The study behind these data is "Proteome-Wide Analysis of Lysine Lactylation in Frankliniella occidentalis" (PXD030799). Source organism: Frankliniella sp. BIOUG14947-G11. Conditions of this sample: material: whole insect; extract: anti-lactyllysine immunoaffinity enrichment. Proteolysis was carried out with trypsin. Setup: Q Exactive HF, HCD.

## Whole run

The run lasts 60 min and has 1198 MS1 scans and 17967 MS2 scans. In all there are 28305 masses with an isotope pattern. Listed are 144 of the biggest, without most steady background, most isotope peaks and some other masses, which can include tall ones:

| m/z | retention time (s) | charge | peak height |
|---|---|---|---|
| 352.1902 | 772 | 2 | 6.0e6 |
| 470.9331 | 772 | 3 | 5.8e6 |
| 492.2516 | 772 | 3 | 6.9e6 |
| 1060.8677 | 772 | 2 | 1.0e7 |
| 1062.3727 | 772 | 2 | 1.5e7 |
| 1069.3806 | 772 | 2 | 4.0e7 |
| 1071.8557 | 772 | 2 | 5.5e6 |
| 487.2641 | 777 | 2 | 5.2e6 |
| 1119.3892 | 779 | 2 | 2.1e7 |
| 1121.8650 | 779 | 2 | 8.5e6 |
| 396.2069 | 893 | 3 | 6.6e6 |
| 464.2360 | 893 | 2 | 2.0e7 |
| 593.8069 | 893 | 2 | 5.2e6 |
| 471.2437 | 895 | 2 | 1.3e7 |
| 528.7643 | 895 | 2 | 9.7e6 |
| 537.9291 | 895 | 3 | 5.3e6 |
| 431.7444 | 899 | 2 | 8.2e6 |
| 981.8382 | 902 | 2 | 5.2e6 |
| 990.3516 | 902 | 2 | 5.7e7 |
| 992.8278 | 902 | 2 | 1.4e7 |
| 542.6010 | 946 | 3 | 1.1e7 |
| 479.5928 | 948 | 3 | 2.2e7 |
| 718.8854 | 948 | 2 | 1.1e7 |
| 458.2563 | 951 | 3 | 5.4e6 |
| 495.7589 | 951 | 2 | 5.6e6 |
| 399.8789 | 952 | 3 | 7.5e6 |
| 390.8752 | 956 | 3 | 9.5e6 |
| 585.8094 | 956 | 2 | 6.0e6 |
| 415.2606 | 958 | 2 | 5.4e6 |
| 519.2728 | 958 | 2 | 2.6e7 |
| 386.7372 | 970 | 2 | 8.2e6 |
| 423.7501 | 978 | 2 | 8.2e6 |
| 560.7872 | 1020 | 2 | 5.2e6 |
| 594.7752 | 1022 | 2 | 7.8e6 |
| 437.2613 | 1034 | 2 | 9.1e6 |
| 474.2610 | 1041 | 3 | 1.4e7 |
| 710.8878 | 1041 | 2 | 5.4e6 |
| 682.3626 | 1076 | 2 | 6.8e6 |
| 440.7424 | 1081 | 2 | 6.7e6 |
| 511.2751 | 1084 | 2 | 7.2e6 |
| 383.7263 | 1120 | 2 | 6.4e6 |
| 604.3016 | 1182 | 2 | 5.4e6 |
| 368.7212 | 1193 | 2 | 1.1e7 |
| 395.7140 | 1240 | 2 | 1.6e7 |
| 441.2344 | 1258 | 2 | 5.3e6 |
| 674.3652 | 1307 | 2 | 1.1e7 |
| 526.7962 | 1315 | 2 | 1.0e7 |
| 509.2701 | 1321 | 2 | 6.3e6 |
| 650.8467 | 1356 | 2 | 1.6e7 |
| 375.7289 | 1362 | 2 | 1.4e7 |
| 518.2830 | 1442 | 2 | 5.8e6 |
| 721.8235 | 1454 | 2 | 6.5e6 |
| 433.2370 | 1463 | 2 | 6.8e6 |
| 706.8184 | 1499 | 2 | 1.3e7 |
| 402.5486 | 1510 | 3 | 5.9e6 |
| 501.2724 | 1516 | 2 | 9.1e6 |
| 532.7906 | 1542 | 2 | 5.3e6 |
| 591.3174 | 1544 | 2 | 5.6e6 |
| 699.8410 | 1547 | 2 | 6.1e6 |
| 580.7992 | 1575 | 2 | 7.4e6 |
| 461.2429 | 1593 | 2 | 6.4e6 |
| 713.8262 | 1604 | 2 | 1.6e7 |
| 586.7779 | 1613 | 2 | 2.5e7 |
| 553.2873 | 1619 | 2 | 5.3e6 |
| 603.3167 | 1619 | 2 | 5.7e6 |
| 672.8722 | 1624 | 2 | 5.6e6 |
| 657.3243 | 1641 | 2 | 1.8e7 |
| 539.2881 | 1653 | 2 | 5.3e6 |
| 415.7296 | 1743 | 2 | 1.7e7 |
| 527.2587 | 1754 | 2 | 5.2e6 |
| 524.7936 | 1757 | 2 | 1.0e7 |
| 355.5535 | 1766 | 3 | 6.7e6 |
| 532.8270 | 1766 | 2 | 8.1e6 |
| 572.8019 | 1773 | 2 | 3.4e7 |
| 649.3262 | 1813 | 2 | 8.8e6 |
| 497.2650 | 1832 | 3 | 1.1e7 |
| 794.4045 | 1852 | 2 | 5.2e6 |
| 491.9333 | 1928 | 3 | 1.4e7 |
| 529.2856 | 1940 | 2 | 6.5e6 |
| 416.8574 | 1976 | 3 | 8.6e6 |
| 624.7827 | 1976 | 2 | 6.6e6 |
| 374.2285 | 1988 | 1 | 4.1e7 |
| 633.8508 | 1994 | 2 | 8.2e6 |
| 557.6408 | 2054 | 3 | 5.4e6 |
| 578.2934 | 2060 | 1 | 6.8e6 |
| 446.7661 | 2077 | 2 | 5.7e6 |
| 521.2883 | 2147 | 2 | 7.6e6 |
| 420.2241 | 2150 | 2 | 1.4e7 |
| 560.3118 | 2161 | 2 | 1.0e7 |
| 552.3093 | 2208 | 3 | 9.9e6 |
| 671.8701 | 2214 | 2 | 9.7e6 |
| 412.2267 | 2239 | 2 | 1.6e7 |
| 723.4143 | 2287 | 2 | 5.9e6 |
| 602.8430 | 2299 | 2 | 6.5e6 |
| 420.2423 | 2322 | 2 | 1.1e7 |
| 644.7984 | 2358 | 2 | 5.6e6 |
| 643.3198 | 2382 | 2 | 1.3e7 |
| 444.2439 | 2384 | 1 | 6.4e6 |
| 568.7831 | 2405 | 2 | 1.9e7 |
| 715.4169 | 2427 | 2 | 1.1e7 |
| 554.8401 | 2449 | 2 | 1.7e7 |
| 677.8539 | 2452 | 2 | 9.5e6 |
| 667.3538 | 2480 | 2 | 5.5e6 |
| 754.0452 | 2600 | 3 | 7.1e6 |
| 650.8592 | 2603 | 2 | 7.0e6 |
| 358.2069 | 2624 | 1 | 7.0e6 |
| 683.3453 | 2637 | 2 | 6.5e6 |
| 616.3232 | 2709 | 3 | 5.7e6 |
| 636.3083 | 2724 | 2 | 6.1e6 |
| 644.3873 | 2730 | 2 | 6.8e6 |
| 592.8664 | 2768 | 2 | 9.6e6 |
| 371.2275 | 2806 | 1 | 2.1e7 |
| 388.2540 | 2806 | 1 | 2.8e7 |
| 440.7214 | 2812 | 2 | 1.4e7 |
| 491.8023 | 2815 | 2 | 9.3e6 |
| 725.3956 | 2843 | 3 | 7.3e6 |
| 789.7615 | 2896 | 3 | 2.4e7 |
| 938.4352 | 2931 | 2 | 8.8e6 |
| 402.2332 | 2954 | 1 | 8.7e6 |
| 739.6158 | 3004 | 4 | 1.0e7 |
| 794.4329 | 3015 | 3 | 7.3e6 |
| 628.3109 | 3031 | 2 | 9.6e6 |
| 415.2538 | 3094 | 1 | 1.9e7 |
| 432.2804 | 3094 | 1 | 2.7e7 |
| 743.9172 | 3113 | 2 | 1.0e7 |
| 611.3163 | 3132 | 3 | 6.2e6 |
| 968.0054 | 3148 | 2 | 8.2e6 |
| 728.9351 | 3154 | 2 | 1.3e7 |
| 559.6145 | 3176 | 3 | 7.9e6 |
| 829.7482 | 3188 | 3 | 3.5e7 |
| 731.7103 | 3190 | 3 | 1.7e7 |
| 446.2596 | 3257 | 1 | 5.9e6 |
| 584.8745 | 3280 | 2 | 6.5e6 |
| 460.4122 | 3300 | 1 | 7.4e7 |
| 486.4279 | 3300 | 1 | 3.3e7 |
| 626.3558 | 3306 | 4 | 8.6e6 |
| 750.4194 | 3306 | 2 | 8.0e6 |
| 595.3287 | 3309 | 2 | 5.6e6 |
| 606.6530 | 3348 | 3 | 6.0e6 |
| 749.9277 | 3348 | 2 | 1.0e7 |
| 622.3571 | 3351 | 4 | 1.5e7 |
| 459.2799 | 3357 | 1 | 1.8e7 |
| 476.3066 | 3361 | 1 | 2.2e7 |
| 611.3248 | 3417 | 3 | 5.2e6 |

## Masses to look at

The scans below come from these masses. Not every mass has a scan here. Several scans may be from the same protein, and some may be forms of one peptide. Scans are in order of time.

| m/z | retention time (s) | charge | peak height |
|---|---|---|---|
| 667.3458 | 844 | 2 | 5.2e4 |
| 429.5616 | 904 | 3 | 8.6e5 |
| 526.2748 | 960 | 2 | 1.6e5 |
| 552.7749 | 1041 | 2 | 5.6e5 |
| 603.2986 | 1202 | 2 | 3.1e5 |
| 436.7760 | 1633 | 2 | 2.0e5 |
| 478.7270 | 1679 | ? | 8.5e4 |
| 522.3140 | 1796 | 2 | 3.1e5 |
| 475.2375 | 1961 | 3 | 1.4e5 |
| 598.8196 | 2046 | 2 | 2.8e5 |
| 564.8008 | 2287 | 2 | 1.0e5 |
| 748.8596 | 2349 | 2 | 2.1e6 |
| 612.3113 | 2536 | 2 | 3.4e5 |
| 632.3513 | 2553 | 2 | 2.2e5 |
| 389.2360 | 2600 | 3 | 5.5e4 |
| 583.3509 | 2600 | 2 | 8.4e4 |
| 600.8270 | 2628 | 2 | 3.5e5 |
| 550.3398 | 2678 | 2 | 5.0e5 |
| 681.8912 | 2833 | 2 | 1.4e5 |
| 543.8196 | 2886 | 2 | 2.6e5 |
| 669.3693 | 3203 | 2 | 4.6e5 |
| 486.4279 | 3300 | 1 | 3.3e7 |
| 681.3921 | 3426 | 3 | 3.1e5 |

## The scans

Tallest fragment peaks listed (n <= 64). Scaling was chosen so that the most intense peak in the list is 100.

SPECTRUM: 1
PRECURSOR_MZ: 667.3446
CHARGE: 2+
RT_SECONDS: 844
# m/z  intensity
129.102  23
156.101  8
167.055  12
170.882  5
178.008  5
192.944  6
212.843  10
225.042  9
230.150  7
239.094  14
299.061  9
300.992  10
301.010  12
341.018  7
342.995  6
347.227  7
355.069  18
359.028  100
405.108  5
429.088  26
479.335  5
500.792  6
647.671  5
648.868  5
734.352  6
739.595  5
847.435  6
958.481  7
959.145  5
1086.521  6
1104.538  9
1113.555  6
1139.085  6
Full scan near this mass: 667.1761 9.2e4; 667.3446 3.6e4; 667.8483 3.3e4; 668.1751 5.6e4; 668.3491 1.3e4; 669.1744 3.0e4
Interpretation: TKEQLEEEK(+72.02)K
P(correct): 0.40
Identified fragments:
  129.102 y1-H2O
  230.150 b2
  347.227 y2
  734.352 y5
  847.435 y6
  1086.521 y8-H2O
  1104.538 y8

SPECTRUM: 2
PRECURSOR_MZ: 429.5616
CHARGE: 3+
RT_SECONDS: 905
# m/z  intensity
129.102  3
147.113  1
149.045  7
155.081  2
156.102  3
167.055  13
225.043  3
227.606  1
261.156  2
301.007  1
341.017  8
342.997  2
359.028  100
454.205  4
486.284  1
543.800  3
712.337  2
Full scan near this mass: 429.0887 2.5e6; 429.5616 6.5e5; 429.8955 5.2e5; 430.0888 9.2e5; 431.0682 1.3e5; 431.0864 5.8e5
Interpretation: EADRPGSK(+72.02)LNK
P(correct): 0.35
Identified fragments:
  129.102 y1-H2O
  147.113 y1
  227.606 b4-H2O++
  261.156 y2
  454.205 b4-H2O
  486.284 y8++
  543.800 y9++

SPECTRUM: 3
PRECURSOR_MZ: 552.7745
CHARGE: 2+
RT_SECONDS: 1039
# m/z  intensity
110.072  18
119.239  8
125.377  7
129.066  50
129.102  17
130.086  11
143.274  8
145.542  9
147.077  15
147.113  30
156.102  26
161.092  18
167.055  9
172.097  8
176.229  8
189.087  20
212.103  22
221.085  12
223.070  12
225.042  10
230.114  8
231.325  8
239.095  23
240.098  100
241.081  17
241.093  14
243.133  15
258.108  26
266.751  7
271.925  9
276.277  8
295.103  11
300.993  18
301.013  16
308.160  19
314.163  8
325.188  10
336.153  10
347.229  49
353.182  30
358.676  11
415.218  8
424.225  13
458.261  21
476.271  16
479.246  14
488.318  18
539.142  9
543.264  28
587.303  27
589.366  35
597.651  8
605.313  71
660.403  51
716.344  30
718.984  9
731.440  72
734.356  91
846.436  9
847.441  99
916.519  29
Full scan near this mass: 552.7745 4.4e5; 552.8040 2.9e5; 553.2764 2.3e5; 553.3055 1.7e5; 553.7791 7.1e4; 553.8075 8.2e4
Interpretation: EQLEEEK(+72.02)K
P(correct): 0.90
Identified fragments:
  129.102 y1-H2O
  130.086 y1-NH3
  147.113 y1
  230.114 a2
  240.098 b2-H2O
  241.081 b2-NH3
  243.133 int(LE)
  258.108 b2
  347.229 y2
  353.182 b3-H2O
  358.676 y5-H2O++
  415.218 y6-H2O++
  424.225 y6++
  458.261 y3-H2O
  476.271 y3
  479.246 y7-H2O++
  587.303 y4-H2O
  605.313 y4
  716.344 y5-H2O
  734.356 y5
  847.441 y6

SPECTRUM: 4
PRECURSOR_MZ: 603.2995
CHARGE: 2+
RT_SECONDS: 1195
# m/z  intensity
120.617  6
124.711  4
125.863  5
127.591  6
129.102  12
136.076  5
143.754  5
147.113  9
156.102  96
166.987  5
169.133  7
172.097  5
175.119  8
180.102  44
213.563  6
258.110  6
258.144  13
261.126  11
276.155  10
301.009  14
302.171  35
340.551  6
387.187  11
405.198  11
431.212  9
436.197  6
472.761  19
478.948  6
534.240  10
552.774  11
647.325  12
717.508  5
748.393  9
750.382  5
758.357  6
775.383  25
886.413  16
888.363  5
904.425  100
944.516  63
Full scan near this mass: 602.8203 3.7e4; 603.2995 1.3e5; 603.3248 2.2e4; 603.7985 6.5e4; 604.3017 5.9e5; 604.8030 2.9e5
Interpretation: TK(+72.02)EQLEEEK
P(correct): 0.90
Identified fragments:
  129.102 y1-H2O
  147.113 y1
  258.110 int(EQ)
  258.144 y2-H2O
  276.155 y2
  302.171 b2
  387.187 y3-H2O
  405.198 y3
  431.212 b3
  534.240 y4
  552.774 y8++
  647.325 y5
  758.357 y6-NH3
  775.383 y6
  886.413 y7-H2O
  904.425 y7

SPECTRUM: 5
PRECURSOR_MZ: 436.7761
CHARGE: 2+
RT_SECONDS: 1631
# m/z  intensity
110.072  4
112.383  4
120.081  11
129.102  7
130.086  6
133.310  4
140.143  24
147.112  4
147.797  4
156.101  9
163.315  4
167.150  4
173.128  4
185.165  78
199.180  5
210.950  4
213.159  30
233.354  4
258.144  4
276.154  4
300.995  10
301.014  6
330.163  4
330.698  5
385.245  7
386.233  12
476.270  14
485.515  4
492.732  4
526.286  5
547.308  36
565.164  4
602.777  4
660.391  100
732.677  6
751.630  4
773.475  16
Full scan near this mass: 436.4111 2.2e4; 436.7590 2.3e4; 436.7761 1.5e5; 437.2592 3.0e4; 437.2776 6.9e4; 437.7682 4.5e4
Interpretation: VLLAK(+72.02)EK
P(correct): 0.90
Identified fragments:
  129.102 y1-H2O
  130.086 y1-NH3
  147.112 y1
  185.165 a2
  213.159 b2
  258.144 y2-H2O
  276.154 y2
  330.163 int(K(+72.02)E)
  330.698 y5++
  385.245 int(LAK(+72.02))
  476.270 y3
  547.308 y4
  660.391 y5
  773.475 y6

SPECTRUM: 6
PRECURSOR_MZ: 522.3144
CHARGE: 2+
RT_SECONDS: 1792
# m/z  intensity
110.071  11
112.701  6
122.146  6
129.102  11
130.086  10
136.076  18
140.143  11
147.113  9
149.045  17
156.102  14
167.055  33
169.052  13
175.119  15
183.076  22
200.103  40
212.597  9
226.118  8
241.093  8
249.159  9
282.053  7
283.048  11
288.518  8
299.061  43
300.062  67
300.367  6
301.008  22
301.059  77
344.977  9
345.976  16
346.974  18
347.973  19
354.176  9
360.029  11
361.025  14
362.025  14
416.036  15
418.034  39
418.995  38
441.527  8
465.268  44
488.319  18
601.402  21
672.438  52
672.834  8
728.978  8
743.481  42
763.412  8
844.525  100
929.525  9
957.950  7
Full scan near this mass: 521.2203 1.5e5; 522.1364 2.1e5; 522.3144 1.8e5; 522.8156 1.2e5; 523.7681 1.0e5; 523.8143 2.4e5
Interpretation: AQTAALLK(+72.02)R
P(correct): 0.90
Identified fragments:
  175.119 y1
  183.076 b2-NH3
  200.103 b2
  354.176 b4-H2O
  488.319 y3
  601.402 y4
  672.438 y5
  743.481 y6
  844.525 y7

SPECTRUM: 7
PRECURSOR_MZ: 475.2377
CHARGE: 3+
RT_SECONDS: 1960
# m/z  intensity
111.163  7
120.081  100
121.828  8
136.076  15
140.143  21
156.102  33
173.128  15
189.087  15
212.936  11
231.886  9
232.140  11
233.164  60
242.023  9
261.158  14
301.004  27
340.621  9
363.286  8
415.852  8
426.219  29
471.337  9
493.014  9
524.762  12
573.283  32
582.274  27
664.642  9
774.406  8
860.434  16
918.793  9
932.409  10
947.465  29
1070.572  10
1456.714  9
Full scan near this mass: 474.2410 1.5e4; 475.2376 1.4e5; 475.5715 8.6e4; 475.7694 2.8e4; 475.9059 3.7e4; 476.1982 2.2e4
Interpretation: FIDTSSK(+72.02)FGHGR
P(correct): 0.85
Identified fragments:
  120.081 immonium F
  189.087 int(TS)
  232.140 y2
  233.164 a2
  261.158 b2
  426.219 y4
  524.762 y9++
  573.283 y5
  582.274 y10++
  860.434 y7
  947.465 y8

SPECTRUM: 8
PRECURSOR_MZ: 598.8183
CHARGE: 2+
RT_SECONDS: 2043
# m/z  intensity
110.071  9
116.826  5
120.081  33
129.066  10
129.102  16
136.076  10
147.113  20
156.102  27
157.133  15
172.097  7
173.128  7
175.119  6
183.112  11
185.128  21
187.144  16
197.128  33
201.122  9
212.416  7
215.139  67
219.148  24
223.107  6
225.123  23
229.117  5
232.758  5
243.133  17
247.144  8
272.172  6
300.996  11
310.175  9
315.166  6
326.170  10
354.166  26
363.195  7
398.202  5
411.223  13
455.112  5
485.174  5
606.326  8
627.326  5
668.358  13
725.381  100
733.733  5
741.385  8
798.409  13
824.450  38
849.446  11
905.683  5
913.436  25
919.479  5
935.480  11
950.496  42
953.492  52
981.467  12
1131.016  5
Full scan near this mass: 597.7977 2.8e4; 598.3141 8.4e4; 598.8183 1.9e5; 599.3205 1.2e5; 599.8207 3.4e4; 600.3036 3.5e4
Interpretation: ALVDGPESGVPR
P(correct): 0.90
Identified fragments:
  157.133 a2
  175.119 y1
  185.128 b2
  272.172 y2
  741.385 y7
  798.409 y8
  913.436 y9

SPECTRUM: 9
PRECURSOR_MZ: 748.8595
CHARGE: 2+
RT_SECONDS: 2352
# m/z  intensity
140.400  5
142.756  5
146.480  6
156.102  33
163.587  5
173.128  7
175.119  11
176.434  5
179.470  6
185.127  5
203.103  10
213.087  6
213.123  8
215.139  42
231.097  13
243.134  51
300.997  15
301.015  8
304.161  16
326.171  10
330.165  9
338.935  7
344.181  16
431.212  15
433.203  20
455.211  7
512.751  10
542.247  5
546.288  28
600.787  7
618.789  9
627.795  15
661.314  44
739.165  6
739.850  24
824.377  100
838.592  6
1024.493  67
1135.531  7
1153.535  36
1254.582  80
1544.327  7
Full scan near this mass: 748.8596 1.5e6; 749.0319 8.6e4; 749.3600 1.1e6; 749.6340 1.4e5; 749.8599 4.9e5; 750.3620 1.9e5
Interpretation: LETEK(+72.02)YDLEER
P(correct): 0.90
Identified fragments:
  175.119 y1
  203.103 int(ET-CO)
  213.087 int(ET-H2O)
  215.139 a2
  231.097 int(ET)
  243.134 b2
  304.161 y2
  326.171 b3-H2O
  330.165 int(EK(+72.02))
  344.181 b3
  431.212 int(TEK(+72.02))
  433.203 y3
  455.211 b4-H2O
  512.751 y7++
  546.288 y4
  618.789 y9-H2O++
  627.795 y9++
  661.314 y5
  739.850 precursor-H2O++
  824.377 y6
  1024.493 y7
  1135.531 y8-H2O
  1153.535 y8
  1254.582 y9

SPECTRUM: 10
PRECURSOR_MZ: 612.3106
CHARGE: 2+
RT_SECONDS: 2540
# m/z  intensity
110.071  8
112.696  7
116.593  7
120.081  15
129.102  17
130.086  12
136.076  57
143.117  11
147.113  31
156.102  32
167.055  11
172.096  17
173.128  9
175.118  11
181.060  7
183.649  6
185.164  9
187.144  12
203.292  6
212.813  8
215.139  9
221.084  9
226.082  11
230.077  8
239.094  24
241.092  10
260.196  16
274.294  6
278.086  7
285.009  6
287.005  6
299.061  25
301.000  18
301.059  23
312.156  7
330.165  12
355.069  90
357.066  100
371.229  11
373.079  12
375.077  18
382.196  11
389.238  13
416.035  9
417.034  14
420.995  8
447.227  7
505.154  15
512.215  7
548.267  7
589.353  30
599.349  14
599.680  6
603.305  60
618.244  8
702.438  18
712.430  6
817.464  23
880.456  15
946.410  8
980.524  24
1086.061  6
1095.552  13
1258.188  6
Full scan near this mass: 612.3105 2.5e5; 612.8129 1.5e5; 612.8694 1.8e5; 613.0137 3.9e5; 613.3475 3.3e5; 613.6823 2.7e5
Interpretation: QDYDLK(+72.02)ELK
P(correct): 0.90
Identified fragments:
  129.102 y1-H2O
  130.086 y1-NH3
  136.076 immonium Y
  147.113 y1
  226.082 b2-H2O
  260.196 y2
  371.229 y3-H2O
  389.238 y3
  505.154 b4-NH3
  589.353 y4
  603.305 precursor-H2O++
  618.244 b5-NH3
  702.438 y5
  817.464 y6
  946.410 b7-H2O
  980.524 y7
  1095.552 y8

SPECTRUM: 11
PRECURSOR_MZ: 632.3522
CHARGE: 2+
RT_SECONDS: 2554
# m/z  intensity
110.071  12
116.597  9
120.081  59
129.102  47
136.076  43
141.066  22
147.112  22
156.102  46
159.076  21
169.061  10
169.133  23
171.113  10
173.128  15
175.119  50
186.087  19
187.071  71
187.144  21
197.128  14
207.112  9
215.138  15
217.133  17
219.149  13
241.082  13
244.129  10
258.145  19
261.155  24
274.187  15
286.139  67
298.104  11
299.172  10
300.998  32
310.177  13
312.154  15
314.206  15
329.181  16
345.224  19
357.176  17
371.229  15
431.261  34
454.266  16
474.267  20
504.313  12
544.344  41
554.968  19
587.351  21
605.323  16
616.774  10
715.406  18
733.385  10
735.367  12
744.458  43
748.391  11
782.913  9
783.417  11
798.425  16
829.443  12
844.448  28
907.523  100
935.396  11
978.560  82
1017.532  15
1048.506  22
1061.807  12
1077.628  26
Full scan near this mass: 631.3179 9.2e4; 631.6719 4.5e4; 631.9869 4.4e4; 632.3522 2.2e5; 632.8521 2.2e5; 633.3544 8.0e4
Interpretation: GEVAYK(+72.02)LGLNK
P(correct): 0.90
Identified fragments:
  129.102 y1-H2O
  136.076 immonium Y
  147.112 y1
  159.076 a2
  169.061 b2-H2O
  171.113 int(VA)
  187.071 b2
  244.129 y2-NH3
  258.145 a3
  261.155 y2
  286.139 b3
  314.206 int(K(+72.02)L)
  329.181 a4
  357.176 b4
  371.229 int(K(+72.02)LG)
  431.261 y4
  454.266 y7++
  544.344 y5
  744.458 y6
  907.523 y7
  978.560 y8
  1077.628 y9

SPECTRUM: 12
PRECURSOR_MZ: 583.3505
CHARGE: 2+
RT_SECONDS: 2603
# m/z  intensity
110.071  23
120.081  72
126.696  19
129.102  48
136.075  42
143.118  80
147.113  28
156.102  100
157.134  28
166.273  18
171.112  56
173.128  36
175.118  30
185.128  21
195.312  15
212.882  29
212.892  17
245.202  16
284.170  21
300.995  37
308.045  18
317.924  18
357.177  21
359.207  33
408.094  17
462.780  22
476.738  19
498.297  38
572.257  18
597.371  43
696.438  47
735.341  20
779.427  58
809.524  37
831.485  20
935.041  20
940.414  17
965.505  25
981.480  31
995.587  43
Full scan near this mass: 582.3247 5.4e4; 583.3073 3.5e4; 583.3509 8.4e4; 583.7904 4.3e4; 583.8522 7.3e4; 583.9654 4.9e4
Interpretation: GLADIVK(+72.02)LHK
P(correct): 0.90
Identified fragments:
  110.071 immonium H
  129.102 y1-H2O
  143.118 a2
  147.113 y1
  171.112 b2
  284.170 y2
  357.177 b4
  462.780 y7++
  498.297 y8++
  597.371 y4
  696.438 y5
  809.524 y6
  995.587 y8

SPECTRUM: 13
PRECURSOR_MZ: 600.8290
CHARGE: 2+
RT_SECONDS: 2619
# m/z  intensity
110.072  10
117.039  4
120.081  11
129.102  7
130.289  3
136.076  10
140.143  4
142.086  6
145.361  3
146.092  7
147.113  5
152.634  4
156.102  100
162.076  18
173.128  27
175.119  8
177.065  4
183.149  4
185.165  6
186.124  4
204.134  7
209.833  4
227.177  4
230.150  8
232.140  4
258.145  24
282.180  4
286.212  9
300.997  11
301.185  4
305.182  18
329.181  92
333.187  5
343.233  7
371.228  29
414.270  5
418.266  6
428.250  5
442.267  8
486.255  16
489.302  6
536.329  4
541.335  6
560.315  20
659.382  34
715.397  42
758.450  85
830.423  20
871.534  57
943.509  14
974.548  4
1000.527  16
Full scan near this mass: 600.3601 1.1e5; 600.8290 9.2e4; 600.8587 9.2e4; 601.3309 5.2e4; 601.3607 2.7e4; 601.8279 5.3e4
Interpretation: K(+72.02)GLDPEALTGK
P(correct): 0.90
Identified fragments:
  129.102 y1-H2O
  147.113 y1
  173.128 a1
  186.124 y2-H2O
  204.134 y2
  230.150 a2
  258.145 b2
  305.182 y3
  343.233 a3
  371.228 b3
  418.266 y4
  486.255 b4
  489.302 y5
  715.397 y7
  830.423 y8
  943.509 y9
  1000.527 y10

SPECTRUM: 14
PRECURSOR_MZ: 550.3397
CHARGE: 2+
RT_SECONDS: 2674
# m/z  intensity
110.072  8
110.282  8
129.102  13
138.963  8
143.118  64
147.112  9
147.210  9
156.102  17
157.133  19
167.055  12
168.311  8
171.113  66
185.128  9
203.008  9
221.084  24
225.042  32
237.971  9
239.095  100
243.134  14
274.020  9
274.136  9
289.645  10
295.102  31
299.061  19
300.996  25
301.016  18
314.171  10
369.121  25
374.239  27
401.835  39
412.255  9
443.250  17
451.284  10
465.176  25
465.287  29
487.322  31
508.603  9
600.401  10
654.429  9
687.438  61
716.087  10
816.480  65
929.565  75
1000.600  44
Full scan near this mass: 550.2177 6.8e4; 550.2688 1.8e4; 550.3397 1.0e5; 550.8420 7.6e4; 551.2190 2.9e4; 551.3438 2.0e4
Interpretation: VALEK(+72.02)INLK
P(correct): 0.90
Identified fragments:
  129.102 y1-H2O
  143.118 a2
  147.112 y1
  157.133 int(AL-CO)
  171.113 b2
  185.128 int(AL)
  243.134 int(LE)
  314.171 int(ALE)
  374.239 y3
  443.250 int(LEK(+72.02))
  465.287 y7++
  487.322 y4
  687.438 y5
  816.480 y6
  929.565 y7
  1000.600 y8

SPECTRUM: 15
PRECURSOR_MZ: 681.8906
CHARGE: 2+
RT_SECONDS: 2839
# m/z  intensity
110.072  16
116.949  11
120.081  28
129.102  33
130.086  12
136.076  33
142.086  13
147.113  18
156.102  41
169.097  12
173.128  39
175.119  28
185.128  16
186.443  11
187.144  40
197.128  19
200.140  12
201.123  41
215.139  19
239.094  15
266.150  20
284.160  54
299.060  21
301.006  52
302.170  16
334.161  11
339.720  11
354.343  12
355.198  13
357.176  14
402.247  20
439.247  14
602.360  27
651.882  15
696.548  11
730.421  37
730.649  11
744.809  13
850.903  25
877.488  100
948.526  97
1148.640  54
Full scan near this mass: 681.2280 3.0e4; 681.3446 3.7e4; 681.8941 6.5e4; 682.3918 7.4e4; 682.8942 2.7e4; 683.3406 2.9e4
Interpretation: LTSLAFQK(+72.02)INR
P(correct): 0.90
Identified fragments:
  120.081 immonium F
  173.128 int(SL-CO)
  175.119 y1
  185.128 int(LA)
  187.144 a2
  197.128 b2-H2O
  201.123 int(SL)
  215.139 b2
  284.160 b3-H2O
  302.170 b3
  402.247 y3
  439.247 y6++
  602.360 y4
  730.421 y5
  877.488 y6
  948.526 y7
  1148.640 y9

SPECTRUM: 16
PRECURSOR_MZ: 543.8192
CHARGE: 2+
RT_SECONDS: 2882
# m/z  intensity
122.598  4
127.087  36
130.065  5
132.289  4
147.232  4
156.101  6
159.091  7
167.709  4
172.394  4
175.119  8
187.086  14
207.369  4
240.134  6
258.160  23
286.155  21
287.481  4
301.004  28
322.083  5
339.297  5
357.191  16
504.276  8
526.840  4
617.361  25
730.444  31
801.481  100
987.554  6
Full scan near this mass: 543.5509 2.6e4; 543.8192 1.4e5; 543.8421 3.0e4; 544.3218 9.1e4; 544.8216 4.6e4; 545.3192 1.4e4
Interpretation: VWAIIK(+72.02)ER
P(correct): 0.90
Identified fragments:
  159.091 immonium W
  175.119 y1
  258.160 a2
  286.155 b2
  357.191 b3
  504.276 y3
  617.361 y4
  730.444 y5
  801.481 y6
  987.554 y7

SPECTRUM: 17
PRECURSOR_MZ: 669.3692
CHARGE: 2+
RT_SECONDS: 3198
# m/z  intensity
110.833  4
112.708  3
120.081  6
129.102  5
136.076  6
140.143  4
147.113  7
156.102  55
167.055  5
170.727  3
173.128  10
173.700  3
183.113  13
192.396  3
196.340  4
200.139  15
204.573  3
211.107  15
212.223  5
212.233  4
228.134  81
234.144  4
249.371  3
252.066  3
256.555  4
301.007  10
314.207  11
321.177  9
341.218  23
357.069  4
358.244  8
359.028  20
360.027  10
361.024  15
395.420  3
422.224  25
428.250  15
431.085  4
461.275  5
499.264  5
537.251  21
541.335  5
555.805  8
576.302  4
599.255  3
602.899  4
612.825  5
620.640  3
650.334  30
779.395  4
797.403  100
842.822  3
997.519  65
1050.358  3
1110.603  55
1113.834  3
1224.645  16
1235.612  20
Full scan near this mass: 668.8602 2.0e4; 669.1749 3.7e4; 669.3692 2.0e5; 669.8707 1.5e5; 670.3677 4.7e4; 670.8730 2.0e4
Interpretation: INLK(+72.02)FIDTSSK
P(correct): 0.90
Identified fragments:
  120.081 immonium F
  129.102 y1-H2O
  147.113 y1
  200.139 a2
  211.107 b2-NH3
  228.134 b2
  234.144 y2
  314.207 int(LK(+72.02))
  321.177 y3
  341.218 b3
  422.224 y4
  428.250 int(NLK(+72.02))
  461.275 int(LK(+72.02)F)
  499.264 y8++
  537.251 y5
  541.335 b4
  555.805 y9++
  576.302 int(K(+72.02)FID)
  612.825 y10++
  650.334 y6
  779.395 y7-H2O
  797.403 y7
  997.519 y8
  1110.603 y9
  1224.645 y10

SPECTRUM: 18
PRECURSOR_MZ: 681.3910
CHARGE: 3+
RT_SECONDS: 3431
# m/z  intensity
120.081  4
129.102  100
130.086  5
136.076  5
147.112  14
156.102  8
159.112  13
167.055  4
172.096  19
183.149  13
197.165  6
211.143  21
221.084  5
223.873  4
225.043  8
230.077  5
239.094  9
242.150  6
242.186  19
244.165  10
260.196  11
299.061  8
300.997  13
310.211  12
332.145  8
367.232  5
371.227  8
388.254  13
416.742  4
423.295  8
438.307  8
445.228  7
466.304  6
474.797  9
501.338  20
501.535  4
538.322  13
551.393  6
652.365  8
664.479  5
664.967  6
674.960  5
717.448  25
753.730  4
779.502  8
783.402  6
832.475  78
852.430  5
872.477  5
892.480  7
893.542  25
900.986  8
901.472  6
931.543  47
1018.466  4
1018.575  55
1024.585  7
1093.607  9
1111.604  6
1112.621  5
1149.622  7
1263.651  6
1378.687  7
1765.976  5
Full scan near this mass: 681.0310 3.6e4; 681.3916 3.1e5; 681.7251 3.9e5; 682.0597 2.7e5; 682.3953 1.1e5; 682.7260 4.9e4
Interpretation: IKPLVLDNM(+15.99)SVDK(+72.02)LQLK
P(correct): 0.80
Identified fragments:
  129.102 y1-H2O
  130.086 y1-NH3
  147.112 y1
  242.186 b2
  260.196 y2
  310.211 int(PLV)
  371.227 y3-NH3
  388.254 y3
  423.295 int(PLVL)
  438.307 int(KPLV)
  501.338 y4
  538.322 int(PLVLD)
  551.393 b5
  652.365 int(PLVLDN)
  664.479 b6
  779.502 b7
  892.480 y15-NH3++
  893.542 b8
  900.986 y15++
  1149.622 y9
  1263.651 y10
  1378.687 y11

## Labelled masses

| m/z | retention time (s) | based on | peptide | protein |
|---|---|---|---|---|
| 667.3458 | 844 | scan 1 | TKEQLEEEK(+72.02)K (only a guess) | Troponin T isoform X2 (A0A9C6UA30), if the peptide is right |
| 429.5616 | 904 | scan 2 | EADRPGSK(+72.02)LNK (only a guess) | 60S ribosomal protein L3 isoform X1 (A0A6J1SBT4), if the peptide is right |
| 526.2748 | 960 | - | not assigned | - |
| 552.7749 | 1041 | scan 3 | EQLEEEK(+72.02)K | Troponin T isoform X2 (A0A9C6UA30) |
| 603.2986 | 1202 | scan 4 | TK(+72.02)EQLEEEK | Troponin T isoform X2 (A0A9C6UA30) |
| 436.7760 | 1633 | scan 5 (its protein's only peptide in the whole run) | VLLAK(+72.02)EK | SET domain-containing protein SmydA-8-like (A0A9C6X3X1) (rests on one peptide) |
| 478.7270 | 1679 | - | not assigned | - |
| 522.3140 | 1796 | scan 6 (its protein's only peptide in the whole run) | AQTAALLK(+72.02)R | Myristoylated alanine-rich C-kinase substrate-like (A0A9C6WX68) (rests on one peptide) |
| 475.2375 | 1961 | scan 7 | FIDTSSK(+72.02)FGHGR | 60S ribosomal protein L3 isoform X1 (A0A6J1SBT4) |
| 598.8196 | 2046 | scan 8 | ALVDGPESGVPR | - |
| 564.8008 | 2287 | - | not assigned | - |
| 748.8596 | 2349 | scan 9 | LETEK(+72.02)YDLEER | Troponin T isoform X2 (A0A9C6UA30) |
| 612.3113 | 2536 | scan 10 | QDYDLK(+72.02)ELK | Troponin T isoform X2 (A0A9C6UA30) |
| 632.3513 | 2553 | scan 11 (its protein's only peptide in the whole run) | GEVAYK(+72.02)LGLNK | Cathepsin L (A0A6J1S321) (rests on one peptide) |
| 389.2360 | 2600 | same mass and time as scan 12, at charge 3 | GLADIVK(+72.02)LHK | Protein krasavietz (A0A6J1SLX7) |
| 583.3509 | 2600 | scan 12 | GLADIVK(+72.02)LHK | Protein krasavietz (A0A6J1SLX7) |
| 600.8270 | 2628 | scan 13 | K(+72.02)GLDPEALTGK | Troponin T isoform X2 (A0A9C6UA30) |
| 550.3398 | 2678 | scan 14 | VALEK(+72.02)INLK | 60S ribosomal protein L3 isoform X1 (A0A6J1SBT4) |
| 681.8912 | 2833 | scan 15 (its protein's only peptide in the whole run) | LTSLAFQK(+72.02)INR | NTF2-related export protein (A0A6J1RU08) (rests on one peptide) |
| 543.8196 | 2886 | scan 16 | VWAIIK(+72.02)ER | Uncharacterized protein LOC113203512 (A0A6J1RYK9) |
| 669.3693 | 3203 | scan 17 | INLK(+72.02)FIDTSSK | 60S ribosomal protein L3 isoform X1 (A0A6J1SBT4) |
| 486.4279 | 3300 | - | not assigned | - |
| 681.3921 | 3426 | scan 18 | IKPLVLDNM(+15.99)SVDK(+72.02)LQLK (uncertain) | Troponin T isoform X2 (A0A9C6UA30), if the peptide is right |

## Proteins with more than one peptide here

- Scans 3, 4, 9, 10 and 13: 5 peptides of Troponin T isoform X2 (LOC113203196, A0A9C6UA30, Frankliniella occidentalis). These scans cover residues 177-186, 220-230, 234-242 and 256-266 of its 395 residues. Scans 1 and 18 may belong here too.
- Scans 7, 14 and 17: 3 peptides of 60S ribosomal protein L3 isoform X1 (LOC113206576, A0A6J1SBT4, Frankliniella occidentalis). These scans cover residues 408-428 of its 462 residues. Scan 2 may belong here too.